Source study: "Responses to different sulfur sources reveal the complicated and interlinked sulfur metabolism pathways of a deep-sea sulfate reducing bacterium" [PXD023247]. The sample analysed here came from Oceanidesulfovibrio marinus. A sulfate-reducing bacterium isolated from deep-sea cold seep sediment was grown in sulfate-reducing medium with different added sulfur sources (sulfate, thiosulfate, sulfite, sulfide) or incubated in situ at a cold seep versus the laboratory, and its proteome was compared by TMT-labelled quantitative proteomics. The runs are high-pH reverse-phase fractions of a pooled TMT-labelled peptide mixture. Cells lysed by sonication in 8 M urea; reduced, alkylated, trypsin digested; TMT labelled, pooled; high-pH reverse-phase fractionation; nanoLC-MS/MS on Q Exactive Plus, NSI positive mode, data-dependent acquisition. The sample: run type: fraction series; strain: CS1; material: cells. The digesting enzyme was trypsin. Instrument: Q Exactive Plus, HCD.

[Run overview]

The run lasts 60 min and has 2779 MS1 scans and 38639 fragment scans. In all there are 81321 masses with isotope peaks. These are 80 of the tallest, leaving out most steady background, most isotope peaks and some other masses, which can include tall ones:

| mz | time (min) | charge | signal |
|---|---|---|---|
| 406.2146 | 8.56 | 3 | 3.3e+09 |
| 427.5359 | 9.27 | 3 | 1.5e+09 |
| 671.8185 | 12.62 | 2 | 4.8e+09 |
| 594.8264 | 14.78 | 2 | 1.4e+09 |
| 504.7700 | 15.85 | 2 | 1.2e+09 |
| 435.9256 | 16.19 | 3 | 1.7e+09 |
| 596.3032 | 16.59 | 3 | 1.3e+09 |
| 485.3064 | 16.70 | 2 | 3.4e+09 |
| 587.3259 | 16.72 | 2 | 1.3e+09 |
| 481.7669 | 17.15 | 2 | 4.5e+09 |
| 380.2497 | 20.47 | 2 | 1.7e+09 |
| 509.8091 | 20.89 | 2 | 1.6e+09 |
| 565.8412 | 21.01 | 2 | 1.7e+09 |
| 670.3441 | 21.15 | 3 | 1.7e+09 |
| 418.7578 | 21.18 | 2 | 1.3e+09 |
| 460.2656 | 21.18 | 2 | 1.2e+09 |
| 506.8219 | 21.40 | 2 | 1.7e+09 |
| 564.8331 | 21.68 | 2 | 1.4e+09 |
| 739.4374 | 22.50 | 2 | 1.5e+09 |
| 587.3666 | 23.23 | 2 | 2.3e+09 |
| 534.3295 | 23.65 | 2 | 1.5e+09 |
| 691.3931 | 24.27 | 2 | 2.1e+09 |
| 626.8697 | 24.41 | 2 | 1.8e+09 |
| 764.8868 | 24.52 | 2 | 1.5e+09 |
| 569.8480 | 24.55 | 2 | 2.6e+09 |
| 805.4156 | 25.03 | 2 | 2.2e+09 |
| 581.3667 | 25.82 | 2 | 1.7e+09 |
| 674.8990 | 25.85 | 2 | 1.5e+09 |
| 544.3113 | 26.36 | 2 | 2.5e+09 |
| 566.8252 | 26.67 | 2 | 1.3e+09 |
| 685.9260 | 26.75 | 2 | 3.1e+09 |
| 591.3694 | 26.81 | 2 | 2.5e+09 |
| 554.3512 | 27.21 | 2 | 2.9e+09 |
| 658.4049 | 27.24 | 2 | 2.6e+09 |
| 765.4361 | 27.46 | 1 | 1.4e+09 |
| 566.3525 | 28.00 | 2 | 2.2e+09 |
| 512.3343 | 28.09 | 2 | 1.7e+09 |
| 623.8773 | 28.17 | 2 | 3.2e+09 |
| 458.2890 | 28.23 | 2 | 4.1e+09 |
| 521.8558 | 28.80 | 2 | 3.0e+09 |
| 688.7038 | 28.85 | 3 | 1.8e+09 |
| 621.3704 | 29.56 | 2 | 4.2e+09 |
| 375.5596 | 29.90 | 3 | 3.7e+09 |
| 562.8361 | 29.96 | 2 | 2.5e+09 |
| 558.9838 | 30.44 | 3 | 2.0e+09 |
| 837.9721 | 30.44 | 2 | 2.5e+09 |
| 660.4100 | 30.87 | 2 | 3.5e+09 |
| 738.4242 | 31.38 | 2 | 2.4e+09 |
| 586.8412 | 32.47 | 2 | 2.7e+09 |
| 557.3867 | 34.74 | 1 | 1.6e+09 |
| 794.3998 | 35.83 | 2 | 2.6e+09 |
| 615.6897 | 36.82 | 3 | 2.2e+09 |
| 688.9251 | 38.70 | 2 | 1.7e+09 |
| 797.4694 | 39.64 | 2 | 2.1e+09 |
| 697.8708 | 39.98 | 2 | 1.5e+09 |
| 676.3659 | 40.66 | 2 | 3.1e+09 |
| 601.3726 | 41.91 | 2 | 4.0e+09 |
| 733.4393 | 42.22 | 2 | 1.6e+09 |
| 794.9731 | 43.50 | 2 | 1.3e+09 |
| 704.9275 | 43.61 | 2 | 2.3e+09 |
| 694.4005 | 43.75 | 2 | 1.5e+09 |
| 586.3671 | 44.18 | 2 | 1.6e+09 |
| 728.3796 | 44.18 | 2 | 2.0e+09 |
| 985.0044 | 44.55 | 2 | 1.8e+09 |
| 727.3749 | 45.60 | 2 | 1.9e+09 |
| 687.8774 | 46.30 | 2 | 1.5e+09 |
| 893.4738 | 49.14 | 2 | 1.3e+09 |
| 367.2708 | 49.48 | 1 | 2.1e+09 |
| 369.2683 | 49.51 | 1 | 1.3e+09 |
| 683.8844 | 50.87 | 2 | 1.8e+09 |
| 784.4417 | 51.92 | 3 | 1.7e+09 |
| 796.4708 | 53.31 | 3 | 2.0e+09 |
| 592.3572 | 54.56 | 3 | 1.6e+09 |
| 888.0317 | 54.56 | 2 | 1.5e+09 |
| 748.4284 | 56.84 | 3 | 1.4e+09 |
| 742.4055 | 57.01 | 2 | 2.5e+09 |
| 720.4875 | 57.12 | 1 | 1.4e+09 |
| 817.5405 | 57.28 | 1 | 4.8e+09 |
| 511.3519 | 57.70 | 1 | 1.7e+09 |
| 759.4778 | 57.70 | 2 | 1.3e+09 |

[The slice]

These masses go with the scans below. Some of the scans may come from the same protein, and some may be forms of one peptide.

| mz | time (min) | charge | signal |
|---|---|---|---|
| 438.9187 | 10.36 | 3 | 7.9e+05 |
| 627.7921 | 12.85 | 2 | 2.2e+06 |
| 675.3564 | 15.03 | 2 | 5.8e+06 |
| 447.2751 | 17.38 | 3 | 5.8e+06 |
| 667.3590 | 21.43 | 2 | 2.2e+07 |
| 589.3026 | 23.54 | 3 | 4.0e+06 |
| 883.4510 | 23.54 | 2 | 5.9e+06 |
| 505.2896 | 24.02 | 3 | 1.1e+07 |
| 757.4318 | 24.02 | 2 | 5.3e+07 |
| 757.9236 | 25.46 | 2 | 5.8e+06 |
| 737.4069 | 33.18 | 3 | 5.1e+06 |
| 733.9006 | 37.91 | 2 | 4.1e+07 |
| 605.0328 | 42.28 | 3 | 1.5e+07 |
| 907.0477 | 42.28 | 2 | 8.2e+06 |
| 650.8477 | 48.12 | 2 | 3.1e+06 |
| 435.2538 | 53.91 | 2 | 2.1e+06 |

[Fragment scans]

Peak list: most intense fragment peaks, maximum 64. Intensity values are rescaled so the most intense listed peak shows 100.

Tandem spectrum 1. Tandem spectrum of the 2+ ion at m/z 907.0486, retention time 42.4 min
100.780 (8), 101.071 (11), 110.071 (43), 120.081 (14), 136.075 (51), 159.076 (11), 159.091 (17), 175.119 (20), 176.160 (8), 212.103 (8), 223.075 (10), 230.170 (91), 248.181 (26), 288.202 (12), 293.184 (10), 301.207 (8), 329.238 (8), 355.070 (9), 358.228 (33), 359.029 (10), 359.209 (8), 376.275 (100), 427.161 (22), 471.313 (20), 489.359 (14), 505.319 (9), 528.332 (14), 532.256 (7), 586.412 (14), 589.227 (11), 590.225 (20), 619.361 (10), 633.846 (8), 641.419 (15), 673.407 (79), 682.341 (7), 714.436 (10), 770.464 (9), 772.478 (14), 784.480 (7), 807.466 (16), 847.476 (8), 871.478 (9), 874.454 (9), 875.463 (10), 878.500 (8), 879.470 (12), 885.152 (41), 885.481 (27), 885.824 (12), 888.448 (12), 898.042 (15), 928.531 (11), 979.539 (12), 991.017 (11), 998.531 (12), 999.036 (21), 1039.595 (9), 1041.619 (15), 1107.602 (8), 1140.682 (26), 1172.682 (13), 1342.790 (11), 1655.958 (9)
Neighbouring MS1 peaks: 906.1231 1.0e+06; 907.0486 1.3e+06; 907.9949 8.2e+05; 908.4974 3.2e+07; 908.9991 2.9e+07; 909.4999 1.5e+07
Fragment assignments:
376.275	y1 +K(+229.16)
505.319	y2 +E
673.407	y4 +PA
772.478	y5 +V
1172.682	y9
1342.790	y11 +GL
358.228	b1 +(+229.16)-Q
471.313	b2 +L
528.332	b3 +G
641.419	b4 +L
928.531	b7 +GTE
1041.619	b8 +I
1140.682	b9 +V
898.042	parent-H2O²⁺
101.071	immonium Q
230.170	cleaved tag
Candidates:
- (+229.16)-QLGLGTEIVPAEK(+229.16): 0.99

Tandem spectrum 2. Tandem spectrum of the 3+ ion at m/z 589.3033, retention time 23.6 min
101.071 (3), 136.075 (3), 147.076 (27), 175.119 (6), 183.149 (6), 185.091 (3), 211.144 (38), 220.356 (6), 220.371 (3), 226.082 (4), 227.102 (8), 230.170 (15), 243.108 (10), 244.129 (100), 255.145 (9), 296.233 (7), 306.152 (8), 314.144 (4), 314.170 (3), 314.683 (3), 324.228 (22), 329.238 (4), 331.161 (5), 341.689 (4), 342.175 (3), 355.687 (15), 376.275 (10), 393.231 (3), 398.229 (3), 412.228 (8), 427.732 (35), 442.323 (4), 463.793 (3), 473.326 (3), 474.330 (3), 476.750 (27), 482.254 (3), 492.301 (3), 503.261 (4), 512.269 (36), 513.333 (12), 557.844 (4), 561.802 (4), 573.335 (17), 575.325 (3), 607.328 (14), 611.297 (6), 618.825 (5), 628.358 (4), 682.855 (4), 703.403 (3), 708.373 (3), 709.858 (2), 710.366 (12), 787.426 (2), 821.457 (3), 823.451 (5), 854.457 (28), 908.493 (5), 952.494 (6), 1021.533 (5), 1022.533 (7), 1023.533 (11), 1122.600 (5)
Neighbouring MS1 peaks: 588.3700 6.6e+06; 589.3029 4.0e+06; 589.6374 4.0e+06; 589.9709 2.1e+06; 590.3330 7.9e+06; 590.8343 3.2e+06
Fragment assignments:
147.076	y1 +Q
244.129	y2 +P
331.161	y3 +S
482.254	b2 +(+229.16)-DH
611.297	b3 +E
306.152	b3²⁺
710.366	b4 +V
355.687	b4²⁺
823.451	b5 +I
412.228	b5²⁺
952.494	b6 +E
476.750	b6²⁺
1023.533	b7 +A
512.269	b7²⁺
1122.600	b8 +V
561.802	b8²⁺
618.825	b9²⁺ +N
682.855	b10²⁺ +Q
227.102	y2-NH3
503.261	b7-H2O²⁺
709.858	b11-NH3²⁺
185.091	internal-SP
243.108	internal-NQ
314.144	internal-NQA
314.170	internal-IEA
342.175	internal-VNQ
101.071	immonium Q
230.170	cleaved tag
Candidates:
- (+229.16)-DHEVIEAVNQASPQ: 0.99

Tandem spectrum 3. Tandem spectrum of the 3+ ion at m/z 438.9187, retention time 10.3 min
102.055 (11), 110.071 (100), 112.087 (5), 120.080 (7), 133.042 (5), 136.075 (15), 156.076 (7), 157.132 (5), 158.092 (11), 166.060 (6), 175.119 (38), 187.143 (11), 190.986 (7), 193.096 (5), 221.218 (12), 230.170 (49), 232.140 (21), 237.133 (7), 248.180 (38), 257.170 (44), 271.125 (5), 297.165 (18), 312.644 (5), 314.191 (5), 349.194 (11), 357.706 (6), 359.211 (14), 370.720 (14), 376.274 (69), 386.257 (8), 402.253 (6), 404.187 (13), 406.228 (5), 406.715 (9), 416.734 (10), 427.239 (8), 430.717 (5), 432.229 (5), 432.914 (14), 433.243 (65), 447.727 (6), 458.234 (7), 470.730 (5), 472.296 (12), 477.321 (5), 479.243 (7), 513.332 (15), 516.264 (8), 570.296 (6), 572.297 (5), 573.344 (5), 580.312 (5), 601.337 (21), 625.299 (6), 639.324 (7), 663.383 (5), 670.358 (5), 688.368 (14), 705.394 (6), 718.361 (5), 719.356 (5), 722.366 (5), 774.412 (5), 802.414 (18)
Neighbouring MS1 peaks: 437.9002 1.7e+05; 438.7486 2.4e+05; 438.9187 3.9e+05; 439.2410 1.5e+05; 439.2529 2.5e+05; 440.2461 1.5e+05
Fragment assignments:
376.274	y1 +K(+229.16)
513.332	y2 +H
257.170	y2²⁺
314.191	y3²⁺ +N
357.706	y4²⁺ +S
359.211	b1 +(+229.16)-E
472.296	b2 +I
601.337	b3 +E
688.368	b4 +S
802.414	b5 +N
349.194	y4-NH3²⁺
670.358	b4-H2O
573.344	a3
774.412	a5
432.914	parent-H2O³⁺
433.243	parent-NH3³⁺
102.055	immonium E
110.071	immonium H
230.170	cleaved tag
Candidates:
- (+229.16)-EIESNHK(+229.16): 0.99

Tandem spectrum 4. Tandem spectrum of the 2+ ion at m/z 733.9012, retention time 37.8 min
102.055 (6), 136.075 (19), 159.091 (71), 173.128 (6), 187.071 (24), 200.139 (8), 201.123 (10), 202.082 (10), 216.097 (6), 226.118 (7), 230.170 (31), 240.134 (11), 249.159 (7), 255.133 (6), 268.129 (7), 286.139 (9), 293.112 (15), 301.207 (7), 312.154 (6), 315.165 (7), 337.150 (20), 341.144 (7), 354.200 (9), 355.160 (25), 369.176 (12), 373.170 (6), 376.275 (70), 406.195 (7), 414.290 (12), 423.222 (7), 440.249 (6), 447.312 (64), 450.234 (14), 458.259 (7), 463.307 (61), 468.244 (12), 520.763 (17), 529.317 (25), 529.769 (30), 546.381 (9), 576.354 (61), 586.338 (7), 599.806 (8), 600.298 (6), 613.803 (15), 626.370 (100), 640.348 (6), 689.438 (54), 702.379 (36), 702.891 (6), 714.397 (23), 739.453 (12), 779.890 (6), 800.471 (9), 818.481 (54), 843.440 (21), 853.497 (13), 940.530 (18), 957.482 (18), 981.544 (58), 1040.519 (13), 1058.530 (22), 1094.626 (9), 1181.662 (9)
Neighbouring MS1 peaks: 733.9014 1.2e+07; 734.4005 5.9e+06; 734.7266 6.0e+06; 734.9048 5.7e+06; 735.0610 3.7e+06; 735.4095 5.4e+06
Fragment assignments:
376.275	y1 +K(+229.16)
447.312	y2 +A
576.354	y3 +E
689.438	y4 +L
818.481	y5 +E
981.544	y6 +Y
1094.626	y7 +L
1181.662	y8 +S
187.071	b2 +EG
286.139	b3 +V
373.170	b4 +S
800.471	y5-H2O
268.129	b3-H2O
355.160	b4-H2O
468.244	b5-H2O
102.055	a1
406.195	internal-LYE
136.075	immonium Y
230.170	cleaved tag
Candidates:
- EGVSLYELEAK(+229.16): 0.99

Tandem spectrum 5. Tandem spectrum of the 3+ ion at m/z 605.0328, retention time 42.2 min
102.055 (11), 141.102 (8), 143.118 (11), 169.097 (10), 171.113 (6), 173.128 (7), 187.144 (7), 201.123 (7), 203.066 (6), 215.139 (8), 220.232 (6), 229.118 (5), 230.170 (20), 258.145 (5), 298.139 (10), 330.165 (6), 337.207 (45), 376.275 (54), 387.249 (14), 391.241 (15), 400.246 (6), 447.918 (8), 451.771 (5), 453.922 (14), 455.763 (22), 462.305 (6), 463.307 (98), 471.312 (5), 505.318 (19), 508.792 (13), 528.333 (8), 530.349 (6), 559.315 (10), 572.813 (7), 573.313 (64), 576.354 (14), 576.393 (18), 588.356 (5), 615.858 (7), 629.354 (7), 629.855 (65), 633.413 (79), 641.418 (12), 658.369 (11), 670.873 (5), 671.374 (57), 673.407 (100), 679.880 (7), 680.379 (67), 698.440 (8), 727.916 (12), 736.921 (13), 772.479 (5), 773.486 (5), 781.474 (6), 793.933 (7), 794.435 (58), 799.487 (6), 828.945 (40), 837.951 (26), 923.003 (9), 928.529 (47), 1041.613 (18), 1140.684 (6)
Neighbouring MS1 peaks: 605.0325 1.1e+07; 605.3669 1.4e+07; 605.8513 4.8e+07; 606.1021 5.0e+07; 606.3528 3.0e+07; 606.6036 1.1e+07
Same neutral mass as scan 1, at another charge and at about the same time. The peaks in common include scan 1's b4, b7, b8, b9, y1, y2, y4 and y5.
Fragment assignments:
376.275	y1 +K(+229.16)
505.318	y2 +E
576.354	y3 +A
673.407	y4 +P
337.207	y4²⁺
772.479	y5 +V
471.312	b2 +(+229.16)-QL
528.333	b3 +G
641.418	b4 +L
698.440	b5 +G
799.487	b6 +T
928.529	b7 +E
1041.613	b8 +I
1140.684	b9 +V
781.474	b6-H2O
298.139	internal-PAE
102.055	immonium E
230.170	cleaved tag
Candidates:
- (+229.16)-QLGLGTEIVPAEK(+229.16): 0.99

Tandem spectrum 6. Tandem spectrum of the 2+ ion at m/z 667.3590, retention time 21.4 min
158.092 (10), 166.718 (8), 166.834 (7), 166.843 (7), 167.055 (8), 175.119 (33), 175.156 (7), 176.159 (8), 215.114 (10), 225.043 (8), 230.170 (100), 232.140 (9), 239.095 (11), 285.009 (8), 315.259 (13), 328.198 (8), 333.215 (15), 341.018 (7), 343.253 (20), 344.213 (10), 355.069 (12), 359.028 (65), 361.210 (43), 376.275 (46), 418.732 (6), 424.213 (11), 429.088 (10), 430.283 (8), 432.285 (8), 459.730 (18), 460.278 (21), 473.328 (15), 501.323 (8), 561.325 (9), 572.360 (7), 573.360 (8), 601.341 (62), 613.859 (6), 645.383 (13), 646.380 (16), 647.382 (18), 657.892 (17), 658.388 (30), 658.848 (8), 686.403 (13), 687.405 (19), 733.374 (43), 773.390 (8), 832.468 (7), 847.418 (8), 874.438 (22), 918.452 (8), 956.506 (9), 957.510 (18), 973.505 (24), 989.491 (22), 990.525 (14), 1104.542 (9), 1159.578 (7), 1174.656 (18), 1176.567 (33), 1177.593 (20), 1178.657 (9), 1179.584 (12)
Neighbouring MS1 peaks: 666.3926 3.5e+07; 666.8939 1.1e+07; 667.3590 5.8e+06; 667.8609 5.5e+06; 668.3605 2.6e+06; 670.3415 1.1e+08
Fragment assignments:
175.119	y1 +R
232.140	y2 +G
601.341	y6
773.390	y8 +GD
874.438	y9 +T
973.505	y10 +V
361.210	b1 +(+229.16)-M
460.278	b2 +V
561.325	b3 +T
733.374	b5 +GD
847.418	b6 +N
918.452	b7 +A
989.491	b8 +A
158.092	y1-NH3
215.114	y2-NH3
328.198	y3-NH3
333.215	a1
432.285	a2
658.848	parent-NH3²⁺
230.170	cleaved tag
Candidates:
- (+229.16)-MVTGDNAAIGR: 0.99

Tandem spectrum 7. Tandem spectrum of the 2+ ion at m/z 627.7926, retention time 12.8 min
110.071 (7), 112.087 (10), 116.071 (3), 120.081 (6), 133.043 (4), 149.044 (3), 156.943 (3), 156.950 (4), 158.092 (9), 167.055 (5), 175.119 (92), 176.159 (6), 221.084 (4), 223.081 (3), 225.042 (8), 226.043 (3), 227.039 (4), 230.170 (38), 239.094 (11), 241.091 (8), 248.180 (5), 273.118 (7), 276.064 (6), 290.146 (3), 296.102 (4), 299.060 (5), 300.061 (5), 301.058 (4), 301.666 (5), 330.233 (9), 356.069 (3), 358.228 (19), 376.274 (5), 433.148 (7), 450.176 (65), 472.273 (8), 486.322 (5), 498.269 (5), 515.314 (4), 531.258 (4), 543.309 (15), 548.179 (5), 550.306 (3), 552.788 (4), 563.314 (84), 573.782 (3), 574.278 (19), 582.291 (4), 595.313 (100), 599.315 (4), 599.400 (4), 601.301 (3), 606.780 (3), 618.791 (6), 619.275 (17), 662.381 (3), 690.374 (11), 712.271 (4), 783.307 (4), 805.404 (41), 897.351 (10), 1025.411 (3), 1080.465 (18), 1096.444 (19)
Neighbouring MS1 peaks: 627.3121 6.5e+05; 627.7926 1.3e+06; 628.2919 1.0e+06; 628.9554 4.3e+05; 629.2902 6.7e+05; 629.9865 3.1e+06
Fragment assignments:
175.119	y1 +R
290.146	y2 +D
450.176	y3 +C(+57.02)
712.271	y5 +FD
783.307	y6 +A
897.351	y7 +N
358.228	b1 +(+229.16)-Q
472.273	b2 +N
543.309	b3 +A
690.374	b4 +F
805.404	b5 +D
1080.465	b7 +C(+57.02)D
158.092	y1-NH3
273.118	y2-NH3
433.148	y3-NH3
548.179	y4-NH3
330.233	a1
515.314	a3
662.381	a4
619.275	parent-NH3²⁺
276.064	internal-DC(+57.02)
112.087	immonium R-NH3
120.081	immonium F
133.043	immonium C(cam)
230.170	cleaved tag
Candidates:
- (+229.16)-QNAFDC(+57.02)DR: 0.99

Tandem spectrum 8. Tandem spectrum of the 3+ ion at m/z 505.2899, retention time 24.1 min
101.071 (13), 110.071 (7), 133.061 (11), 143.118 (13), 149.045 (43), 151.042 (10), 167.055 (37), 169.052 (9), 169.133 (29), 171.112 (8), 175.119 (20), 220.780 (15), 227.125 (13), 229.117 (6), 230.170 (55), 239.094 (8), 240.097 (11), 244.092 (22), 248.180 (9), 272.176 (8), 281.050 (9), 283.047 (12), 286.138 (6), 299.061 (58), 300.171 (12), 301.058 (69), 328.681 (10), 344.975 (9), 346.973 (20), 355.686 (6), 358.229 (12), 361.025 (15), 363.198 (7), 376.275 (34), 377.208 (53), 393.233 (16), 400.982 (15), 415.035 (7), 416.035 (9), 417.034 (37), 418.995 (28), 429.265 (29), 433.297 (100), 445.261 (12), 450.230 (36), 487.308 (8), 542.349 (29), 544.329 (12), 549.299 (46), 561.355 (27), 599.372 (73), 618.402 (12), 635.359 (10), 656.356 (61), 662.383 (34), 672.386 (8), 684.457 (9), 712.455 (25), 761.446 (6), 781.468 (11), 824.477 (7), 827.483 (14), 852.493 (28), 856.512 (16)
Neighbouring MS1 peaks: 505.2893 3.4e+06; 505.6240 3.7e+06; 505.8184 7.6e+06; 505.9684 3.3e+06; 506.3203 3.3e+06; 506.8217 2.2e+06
Fragment assignments:
175.119	y1 +R
363.198	y3 +ST
450.230	y4 +S
549.299	y5 +V
662.383	y6 +L
761.446	y7 +V
445.261	b2 +(+229.16)-NT
656.356	b5 +PGG
230.170	cleaved tag
Candidates:
- (+229.16)-NTPGGPVLVSSTR: 0.99

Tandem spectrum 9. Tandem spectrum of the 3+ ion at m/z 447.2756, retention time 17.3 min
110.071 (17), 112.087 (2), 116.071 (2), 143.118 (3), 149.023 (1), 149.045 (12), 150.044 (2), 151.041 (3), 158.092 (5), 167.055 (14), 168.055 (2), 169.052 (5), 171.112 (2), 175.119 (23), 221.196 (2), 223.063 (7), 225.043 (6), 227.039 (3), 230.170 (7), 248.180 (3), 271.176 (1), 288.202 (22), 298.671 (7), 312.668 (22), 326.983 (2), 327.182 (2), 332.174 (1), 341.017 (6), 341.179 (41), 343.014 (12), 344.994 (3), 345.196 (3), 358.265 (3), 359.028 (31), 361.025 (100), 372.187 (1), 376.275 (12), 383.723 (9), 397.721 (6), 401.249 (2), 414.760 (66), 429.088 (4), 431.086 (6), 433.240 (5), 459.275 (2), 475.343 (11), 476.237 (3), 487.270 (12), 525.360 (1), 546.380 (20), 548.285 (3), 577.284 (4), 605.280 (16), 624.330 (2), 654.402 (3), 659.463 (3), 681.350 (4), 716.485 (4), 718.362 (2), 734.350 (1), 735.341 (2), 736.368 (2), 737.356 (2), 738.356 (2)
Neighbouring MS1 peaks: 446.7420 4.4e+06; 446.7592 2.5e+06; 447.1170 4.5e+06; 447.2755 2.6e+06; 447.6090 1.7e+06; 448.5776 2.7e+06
Fragment assignments:
376.275	y1 +K(+229.16)
475.343	y2 +V
546.380	y3 +A
659.463	y4 +I
716.485	y5 +G
487.270	b3 +(+229.16)-AGE
624.330	b4 +H
312.668	b4²⁺
681.350	b5 +G
341.179	b5²⁺
397.721	b6²⁺ +I
433.240	b7²⁺ +A
358.265	y1-H2O
332.174	b5-H2O²⁺
459.275	a3
110.071	immonium H
230.170	cleaved tag
Candidates:
- (+229.16)-AGEHGIAVK(+229.16): 0.99

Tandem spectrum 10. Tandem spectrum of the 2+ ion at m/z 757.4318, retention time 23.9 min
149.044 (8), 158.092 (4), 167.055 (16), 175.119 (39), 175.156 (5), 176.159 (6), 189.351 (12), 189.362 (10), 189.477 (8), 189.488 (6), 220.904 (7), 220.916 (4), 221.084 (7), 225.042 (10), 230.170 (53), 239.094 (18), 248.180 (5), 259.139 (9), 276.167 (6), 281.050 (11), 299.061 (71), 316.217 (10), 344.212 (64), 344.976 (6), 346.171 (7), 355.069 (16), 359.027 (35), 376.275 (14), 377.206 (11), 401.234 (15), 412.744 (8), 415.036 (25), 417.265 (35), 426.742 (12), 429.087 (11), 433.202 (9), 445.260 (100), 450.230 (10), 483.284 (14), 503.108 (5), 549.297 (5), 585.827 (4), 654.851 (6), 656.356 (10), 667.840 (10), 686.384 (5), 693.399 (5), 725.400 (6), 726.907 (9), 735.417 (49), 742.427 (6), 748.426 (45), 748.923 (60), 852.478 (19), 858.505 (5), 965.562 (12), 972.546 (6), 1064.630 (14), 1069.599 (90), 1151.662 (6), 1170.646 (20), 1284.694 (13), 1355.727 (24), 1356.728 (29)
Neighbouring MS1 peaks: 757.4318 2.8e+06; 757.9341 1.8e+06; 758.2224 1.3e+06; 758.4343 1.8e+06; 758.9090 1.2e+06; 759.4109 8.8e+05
The same neutral mass as scan 8, at another charge and at about the same time. Shared peaks include that scan's b2, b5, y1, y4 and y5.
Fragment assignments:
175.119	y1 +R
276.167	y2 +T
450.230	y4 +SS
549.297	y5 +V
858.505	y8 +PVL
972.546	y10 +GG
1069.599	y11 +P
1170.646	y12 +T
585.827	y12²⁺
344.212	b1 +(+229.16)-N
445.260	b2 +T
656.356	b5 +PGG
852.478	b7 +PV
965.562	b8 +L
1064.630	b9 +V
1151.662	b10 +S
158.092	y1-NH3
259.139	y2-NH3
346.171	y3-NH3
433.202	y4-NH3
316.217	a1
417.265	a2
748.426	parent-H2O²⁺
748.923	parent-NH3²⁺
230.170	cleaved tag
Candidates:
- (+229.16)-NTPGGPVLVSSTR: 0.99

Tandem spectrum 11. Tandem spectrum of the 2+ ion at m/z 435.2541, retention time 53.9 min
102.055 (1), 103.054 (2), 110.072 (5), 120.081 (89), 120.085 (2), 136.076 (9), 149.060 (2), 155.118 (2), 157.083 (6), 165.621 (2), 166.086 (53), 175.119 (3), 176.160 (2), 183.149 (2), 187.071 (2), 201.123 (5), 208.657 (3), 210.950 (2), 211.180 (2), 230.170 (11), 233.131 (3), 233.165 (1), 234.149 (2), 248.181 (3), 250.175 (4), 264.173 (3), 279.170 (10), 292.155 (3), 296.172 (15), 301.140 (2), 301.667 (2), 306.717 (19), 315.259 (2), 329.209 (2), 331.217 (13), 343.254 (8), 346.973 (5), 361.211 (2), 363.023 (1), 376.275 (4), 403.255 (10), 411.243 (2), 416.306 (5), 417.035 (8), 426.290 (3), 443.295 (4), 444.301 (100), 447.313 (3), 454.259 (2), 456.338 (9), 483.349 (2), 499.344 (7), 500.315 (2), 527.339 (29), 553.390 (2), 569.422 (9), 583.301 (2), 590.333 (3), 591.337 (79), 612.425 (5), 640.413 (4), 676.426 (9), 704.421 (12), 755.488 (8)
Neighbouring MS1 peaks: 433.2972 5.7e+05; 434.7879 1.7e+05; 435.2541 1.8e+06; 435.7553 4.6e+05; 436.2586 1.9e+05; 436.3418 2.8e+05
Fragment assignments: nothing assigned
Candidates: unassigned

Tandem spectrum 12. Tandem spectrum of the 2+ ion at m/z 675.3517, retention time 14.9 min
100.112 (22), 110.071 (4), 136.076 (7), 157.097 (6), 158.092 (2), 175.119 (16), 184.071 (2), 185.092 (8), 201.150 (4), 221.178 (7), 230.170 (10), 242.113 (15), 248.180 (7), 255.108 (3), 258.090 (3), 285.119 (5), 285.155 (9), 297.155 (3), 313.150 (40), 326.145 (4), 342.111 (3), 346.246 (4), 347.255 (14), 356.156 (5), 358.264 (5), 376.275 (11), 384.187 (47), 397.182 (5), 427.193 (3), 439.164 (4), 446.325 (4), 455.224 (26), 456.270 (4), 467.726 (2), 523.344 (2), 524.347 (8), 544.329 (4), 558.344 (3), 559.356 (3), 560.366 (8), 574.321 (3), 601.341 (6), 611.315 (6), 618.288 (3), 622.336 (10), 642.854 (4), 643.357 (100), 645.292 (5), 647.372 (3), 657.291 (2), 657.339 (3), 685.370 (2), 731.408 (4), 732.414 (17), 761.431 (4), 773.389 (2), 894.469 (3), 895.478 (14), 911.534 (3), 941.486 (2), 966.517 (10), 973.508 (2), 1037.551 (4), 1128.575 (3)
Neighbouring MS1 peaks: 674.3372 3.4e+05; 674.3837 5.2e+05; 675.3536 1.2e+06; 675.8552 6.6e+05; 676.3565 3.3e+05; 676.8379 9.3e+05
Compared with scan 6, the neutral mass is about 15.99 Da heavier. Recurring here: scan 6's y1, y6, y8 and y10.
Fragment assignments:
175.119	y1 +R
601.341	y6
773.389	y8 +GD
973.508	y10 +VT
158.092	y1-NH3
685.370	b5-CH4SO
941.486	b8-CH4SO
643.357	parent-CH4SO²⁺
230.170	cleaved tag
Candidates:
- (+229.16)-M(+15.99)VTGDNAAIGR: 0.90

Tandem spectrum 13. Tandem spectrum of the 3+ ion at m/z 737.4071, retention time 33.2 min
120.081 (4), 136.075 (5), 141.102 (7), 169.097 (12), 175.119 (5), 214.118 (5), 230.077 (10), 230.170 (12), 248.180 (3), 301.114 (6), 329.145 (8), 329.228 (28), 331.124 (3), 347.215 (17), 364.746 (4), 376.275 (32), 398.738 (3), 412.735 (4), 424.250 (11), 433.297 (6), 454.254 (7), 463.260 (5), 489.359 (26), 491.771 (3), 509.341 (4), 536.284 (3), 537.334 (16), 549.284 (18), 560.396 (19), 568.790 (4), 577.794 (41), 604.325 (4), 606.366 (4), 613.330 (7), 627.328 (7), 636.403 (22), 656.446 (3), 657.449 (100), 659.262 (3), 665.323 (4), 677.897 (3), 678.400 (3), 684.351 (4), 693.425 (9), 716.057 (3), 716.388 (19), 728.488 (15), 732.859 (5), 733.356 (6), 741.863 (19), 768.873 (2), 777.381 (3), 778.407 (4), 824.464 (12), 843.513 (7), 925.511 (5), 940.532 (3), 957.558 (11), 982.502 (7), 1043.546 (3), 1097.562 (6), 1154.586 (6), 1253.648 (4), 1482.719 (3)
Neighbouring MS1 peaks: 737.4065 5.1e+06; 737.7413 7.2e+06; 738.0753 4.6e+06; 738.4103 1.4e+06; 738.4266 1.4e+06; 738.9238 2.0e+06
Fragment assignments:
376.275	y1 +K(+229.16)
489.359	y2 +L
560.396	y3 +A
657.449	y4 +P
329.228	y4²⁺
728.488	y5 +A
364.746	y5²⁺
843.513	y6 +D
957.558	y7 +N
424.250	b2 +(+229.16)-GH
537.334	b3 +L
636.403	b4 +V
693.425	b5 +G
347.215	b5²⁺
824.464	b6 +M
412.735	b6²⁺
925.511	b7 +T
463.260	b7²⁺
491.771	b8²⁺ +G
1097.562	b9 +D
549.284	b9²⁺
1154.586	b10 +G
577.794	b10²⁺
1253.648	b11 +V
627.328	b11²⁺
684.351	b12²⁺ +N
1482.719	b13 +D
741.863	b13²⁺
777.381	b14²⁺ +A
940.532	y7-NH3
454.254	b7-H2O²⁺
568.790	b10-H2O²⁺
732.859	b13-H2O²⁺
733.356	b13-NH3²⁺
768.873	b14-NH3²⁺
509.341	a3
141.102	internal-AP-CO
169.097	internal-AP
214.118	internal-VN
230.077	internal-ND
301.114	internal-NDA
329.145	internal-VND
331.124	internal-TGDG
230.170	cleaved tag
Candidates:
- (+229.16)-GHLVGMTGDGVNDAPALK(+229.16): 0.99

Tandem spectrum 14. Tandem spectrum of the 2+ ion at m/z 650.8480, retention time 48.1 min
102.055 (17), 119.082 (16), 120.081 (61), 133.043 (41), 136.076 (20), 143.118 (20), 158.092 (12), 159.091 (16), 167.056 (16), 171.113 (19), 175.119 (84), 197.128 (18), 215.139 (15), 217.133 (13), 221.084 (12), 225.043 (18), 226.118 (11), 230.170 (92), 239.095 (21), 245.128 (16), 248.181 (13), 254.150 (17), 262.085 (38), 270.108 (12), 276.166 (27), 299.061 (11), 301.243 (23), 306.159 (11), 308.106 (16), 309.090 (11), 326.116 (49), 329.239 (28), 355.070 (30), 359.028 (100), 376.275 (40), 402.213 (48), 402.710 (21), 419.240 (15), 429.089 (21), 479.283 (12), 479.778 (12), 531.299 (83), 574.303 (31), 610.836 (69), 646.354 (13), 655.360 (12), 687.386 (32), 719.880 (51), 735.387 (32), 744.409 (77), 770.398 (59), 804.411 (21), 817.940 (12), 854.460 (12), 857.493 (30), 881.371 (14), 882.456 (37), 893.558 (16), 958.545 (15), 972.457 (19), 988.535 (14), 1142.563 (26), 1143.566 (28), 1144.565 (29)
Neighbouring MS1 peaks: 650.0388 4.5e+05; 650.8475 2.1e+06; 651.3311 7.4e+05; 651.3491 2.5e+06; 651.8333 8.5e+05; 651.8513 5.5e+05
Fragment assignments:
175.119	y1 +R
419.240	y3 +PF
770.398	y6 +GFF
972.457	y8 +SD
329.239	b1 +(+229.16)-V
531.299	b3 +SD
735.387	b5 +GF
882.456	b6 +F
158.092	y1-NH3
402.213	y3-NH3
301.243	a1
854.460	a6
120.081	immonium F
230.170	cleaved tag
Candidates:
- (+229.16)-VSDGFFPFR: 0.98

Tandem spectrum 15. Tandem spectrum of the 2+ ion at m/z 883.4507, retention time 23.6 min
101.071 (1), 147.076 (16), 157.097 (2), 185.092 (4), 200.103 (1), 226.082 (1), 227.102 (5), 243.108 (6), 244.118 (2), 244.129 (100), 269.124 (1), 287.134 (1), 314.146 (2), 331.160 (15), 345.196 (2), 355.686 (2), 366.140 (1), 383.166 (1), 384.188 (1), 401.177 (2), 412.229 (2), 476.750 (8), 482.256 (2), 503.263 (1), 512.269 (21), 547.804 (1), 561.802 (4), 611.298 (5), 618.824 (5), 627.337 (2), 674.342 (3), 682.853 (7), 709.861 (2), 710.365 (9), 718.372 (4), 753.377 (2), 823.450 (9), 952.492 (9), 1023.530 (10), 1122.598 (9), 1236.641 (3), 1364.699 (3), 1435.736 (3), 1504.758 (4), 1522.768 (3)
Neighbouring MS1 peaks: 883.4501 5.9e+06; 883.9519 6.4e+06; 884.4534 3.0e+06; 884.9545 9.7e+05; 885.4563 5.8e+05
Same neutral mass as scan 2, in a different charge state and at about the same time. Recurring here: scan 2's b7²⁺, b8, b8²⁺, b9²⁺, b10²⁺, y1, y2 and y3.
Fragment assignments:
147.076	y1 +Q
244.129	y2 +P
331.160	y3 +S
345.196	b1 +(+229.16)-D
482.256	b2 +H
611.298	b3 +E
710.365	b4 +V
823.450	b5 +I
952.492	b6 +E
1023.530	b7 +A
512.269	b7²⁺
1122.598	b8 +V
561.802	b8²⁺
1236.641	b9 +N
618.824	b9²⁺
1364.699	b10 +Q
682.853	b10²⁺
1435.736	b11 +A
718.372	b11²⁺
1522.768	b12 +S
227.102	y2-NH3
384.188	y4-H2O
503.263	b7-H2O²⁺
674.342	b10-NH3²⁺
709.861	b11-NH3²⁺
1504.758	b12-H2O
753.377	b12-NH3²⁺
157.097	internal-SP-CO
185.092	internal-SP
200.103	internal-QA
243.108	internal-NQ
269.124	internal-QAS-H2O
287.134	internal-QAS
314.146	internal-NQA
401.177	internal-NQAS
101.071	immonium Q
Candidates:
- (+229.16)-DHEVIEAVNQASPQ: 0.99

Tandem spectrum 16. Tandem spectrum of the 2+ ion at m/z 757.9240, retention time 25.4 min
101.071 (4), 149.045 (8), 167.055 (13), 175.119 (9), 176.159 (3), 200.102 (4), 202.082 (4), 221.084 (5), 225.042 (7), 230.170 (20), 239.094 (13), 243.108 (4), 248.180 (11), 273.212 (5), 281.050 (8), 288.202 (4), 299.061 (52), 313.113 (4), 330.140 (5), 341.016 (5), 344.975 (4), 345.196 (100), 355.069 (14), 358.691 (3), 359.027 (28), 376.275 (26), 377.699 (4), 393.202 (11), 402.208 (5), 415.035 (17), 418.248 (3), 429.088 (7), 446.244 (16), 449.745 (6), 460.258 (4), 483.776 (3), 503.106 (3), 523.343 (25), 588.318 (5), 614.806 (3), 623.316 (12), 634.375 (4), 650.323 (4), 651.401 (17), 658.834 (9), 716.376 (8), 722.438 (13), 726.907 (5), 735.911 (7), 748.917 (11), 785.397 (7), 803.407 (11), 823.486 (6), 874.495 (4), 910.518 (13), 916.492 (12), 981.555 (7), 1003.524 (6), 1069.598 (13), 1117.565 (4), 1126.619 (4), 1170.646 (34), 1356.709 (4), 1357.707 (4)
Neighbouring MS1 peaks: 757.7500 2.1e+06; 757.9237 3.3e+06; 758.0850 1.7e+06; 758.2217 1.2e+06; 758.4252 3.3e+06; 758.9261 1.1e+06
Fragment assignments:
175.119	y1 +R
1069.598	y11
1170.646	y12 +T
345.196	b1 +(+229.16)-N(+0.98)
446.244	b2 +T
418.248	a2
748.917	parent-H2O²⁺
230.170	cleaved tag
Candidates:
- (+229.16)-N(+0.98)TPGGPVLVSSTR: 0.40

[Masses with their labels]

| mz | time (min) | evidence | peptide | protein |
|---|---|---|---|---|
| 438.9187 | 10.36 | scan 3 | (+229.16)-EIESNHK(+229.16) | rpsM |
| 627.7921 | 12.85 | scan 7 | (+229.16)-QNAFDC(+57.02)DR | IMP cyclohydrolase (A0A6P1ZNU9) |
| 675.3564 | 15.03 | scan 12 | (+229.16)-M(+15.99)VTGDNAAIGR | Plasma-membrane proton-efflux P-type ATPase (A0ABX6NEG7) |
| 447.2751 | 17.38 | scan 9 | (+229.16)-AGEHGIAVK(+229.16) | Plasma-membrane proton-efflux P-type ATPase (A0ABX6NEG7) |
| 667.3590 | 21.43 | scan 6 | (+229.16)-MVTGDNAAIGR | Plasma-membrane proton-efflux P-type ATPase (A0ABX6NEG7) |
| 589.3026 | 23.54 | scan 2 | (+229.16)-DHEVIEAVNQASPQ | IMP cyclohydrolase (A0A6P1ZNU9) |
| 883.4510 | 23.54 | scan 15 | (+229.16)-DHEVIEAVNQASPQ | IMP cyclohydrolase (A0A6P1ZNU9) |
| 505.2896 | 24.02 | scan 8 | (+229.16)-NTPGGPVLVSSTR | IMP cyclohydrolase (A0A6P1ZNU9) |
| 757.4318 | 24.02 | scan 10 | (+229.16)-NTPGGPVLVSSTR | IMP cyclohydrolase (A0A6P1ZNU9) |
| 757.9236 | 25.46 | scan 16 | (+229.16)-N(+0.98)TPGGPVLVSSTR (only a guess) | IMP cyclohydrolase (A0A6P1ZNU9), if the peptide is right |
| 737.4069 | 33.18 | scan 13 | (+229.16)-GHLVGMTGDGVNDAPALK(+229.16) | Plasma-membrane proton-efflux P-type ATPase (A0ABX6NEG7) |
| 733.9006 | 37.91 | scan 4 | EGVSLYELEAK(+229.16) | IMP cyclohydrolase (A0A6P1ZNU9) |
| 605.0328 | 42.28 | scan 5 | (+229.16)-QLGLGTEIVPAEK(+229.16) | Plasma-membrane proton-efflux P-type ATPase (A0ABX6NEG7) |
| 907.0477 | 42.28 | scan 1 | (+229.16)-QLGLGTEIVPAEK(+229.16) | Plasma-membrane proton-efflux P-type ATPase (A0ABX6NEG7) |
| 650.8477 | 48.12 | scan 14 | (+229.16)-VSDGFFPFR | IMP cyclohydrolase (A0A6P1ZNU9) |
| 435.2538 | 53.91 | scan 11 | unlabelled | - |

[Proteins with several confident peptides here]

- Scans 1, 5, 6, 9, 12 and 13: 4 peptides of Plasma-membrane proton-efflux P-type ATPase (E8L03_08600, A0ABX6NEG7). These scans cover residues 474-493, 498-510 and 554-571 of its 830 residues.
- Scans 2, 4, 7, 8, 10, 14 and 15: 5 peptides of IMP cyclohydrolase (DQK91_04830, A0A6P1ZNU9). These scans cover residues 74-86, 144-151, 328-338, 369-377 and 400-413 of its 426 residues. Scan 16 may belong here too.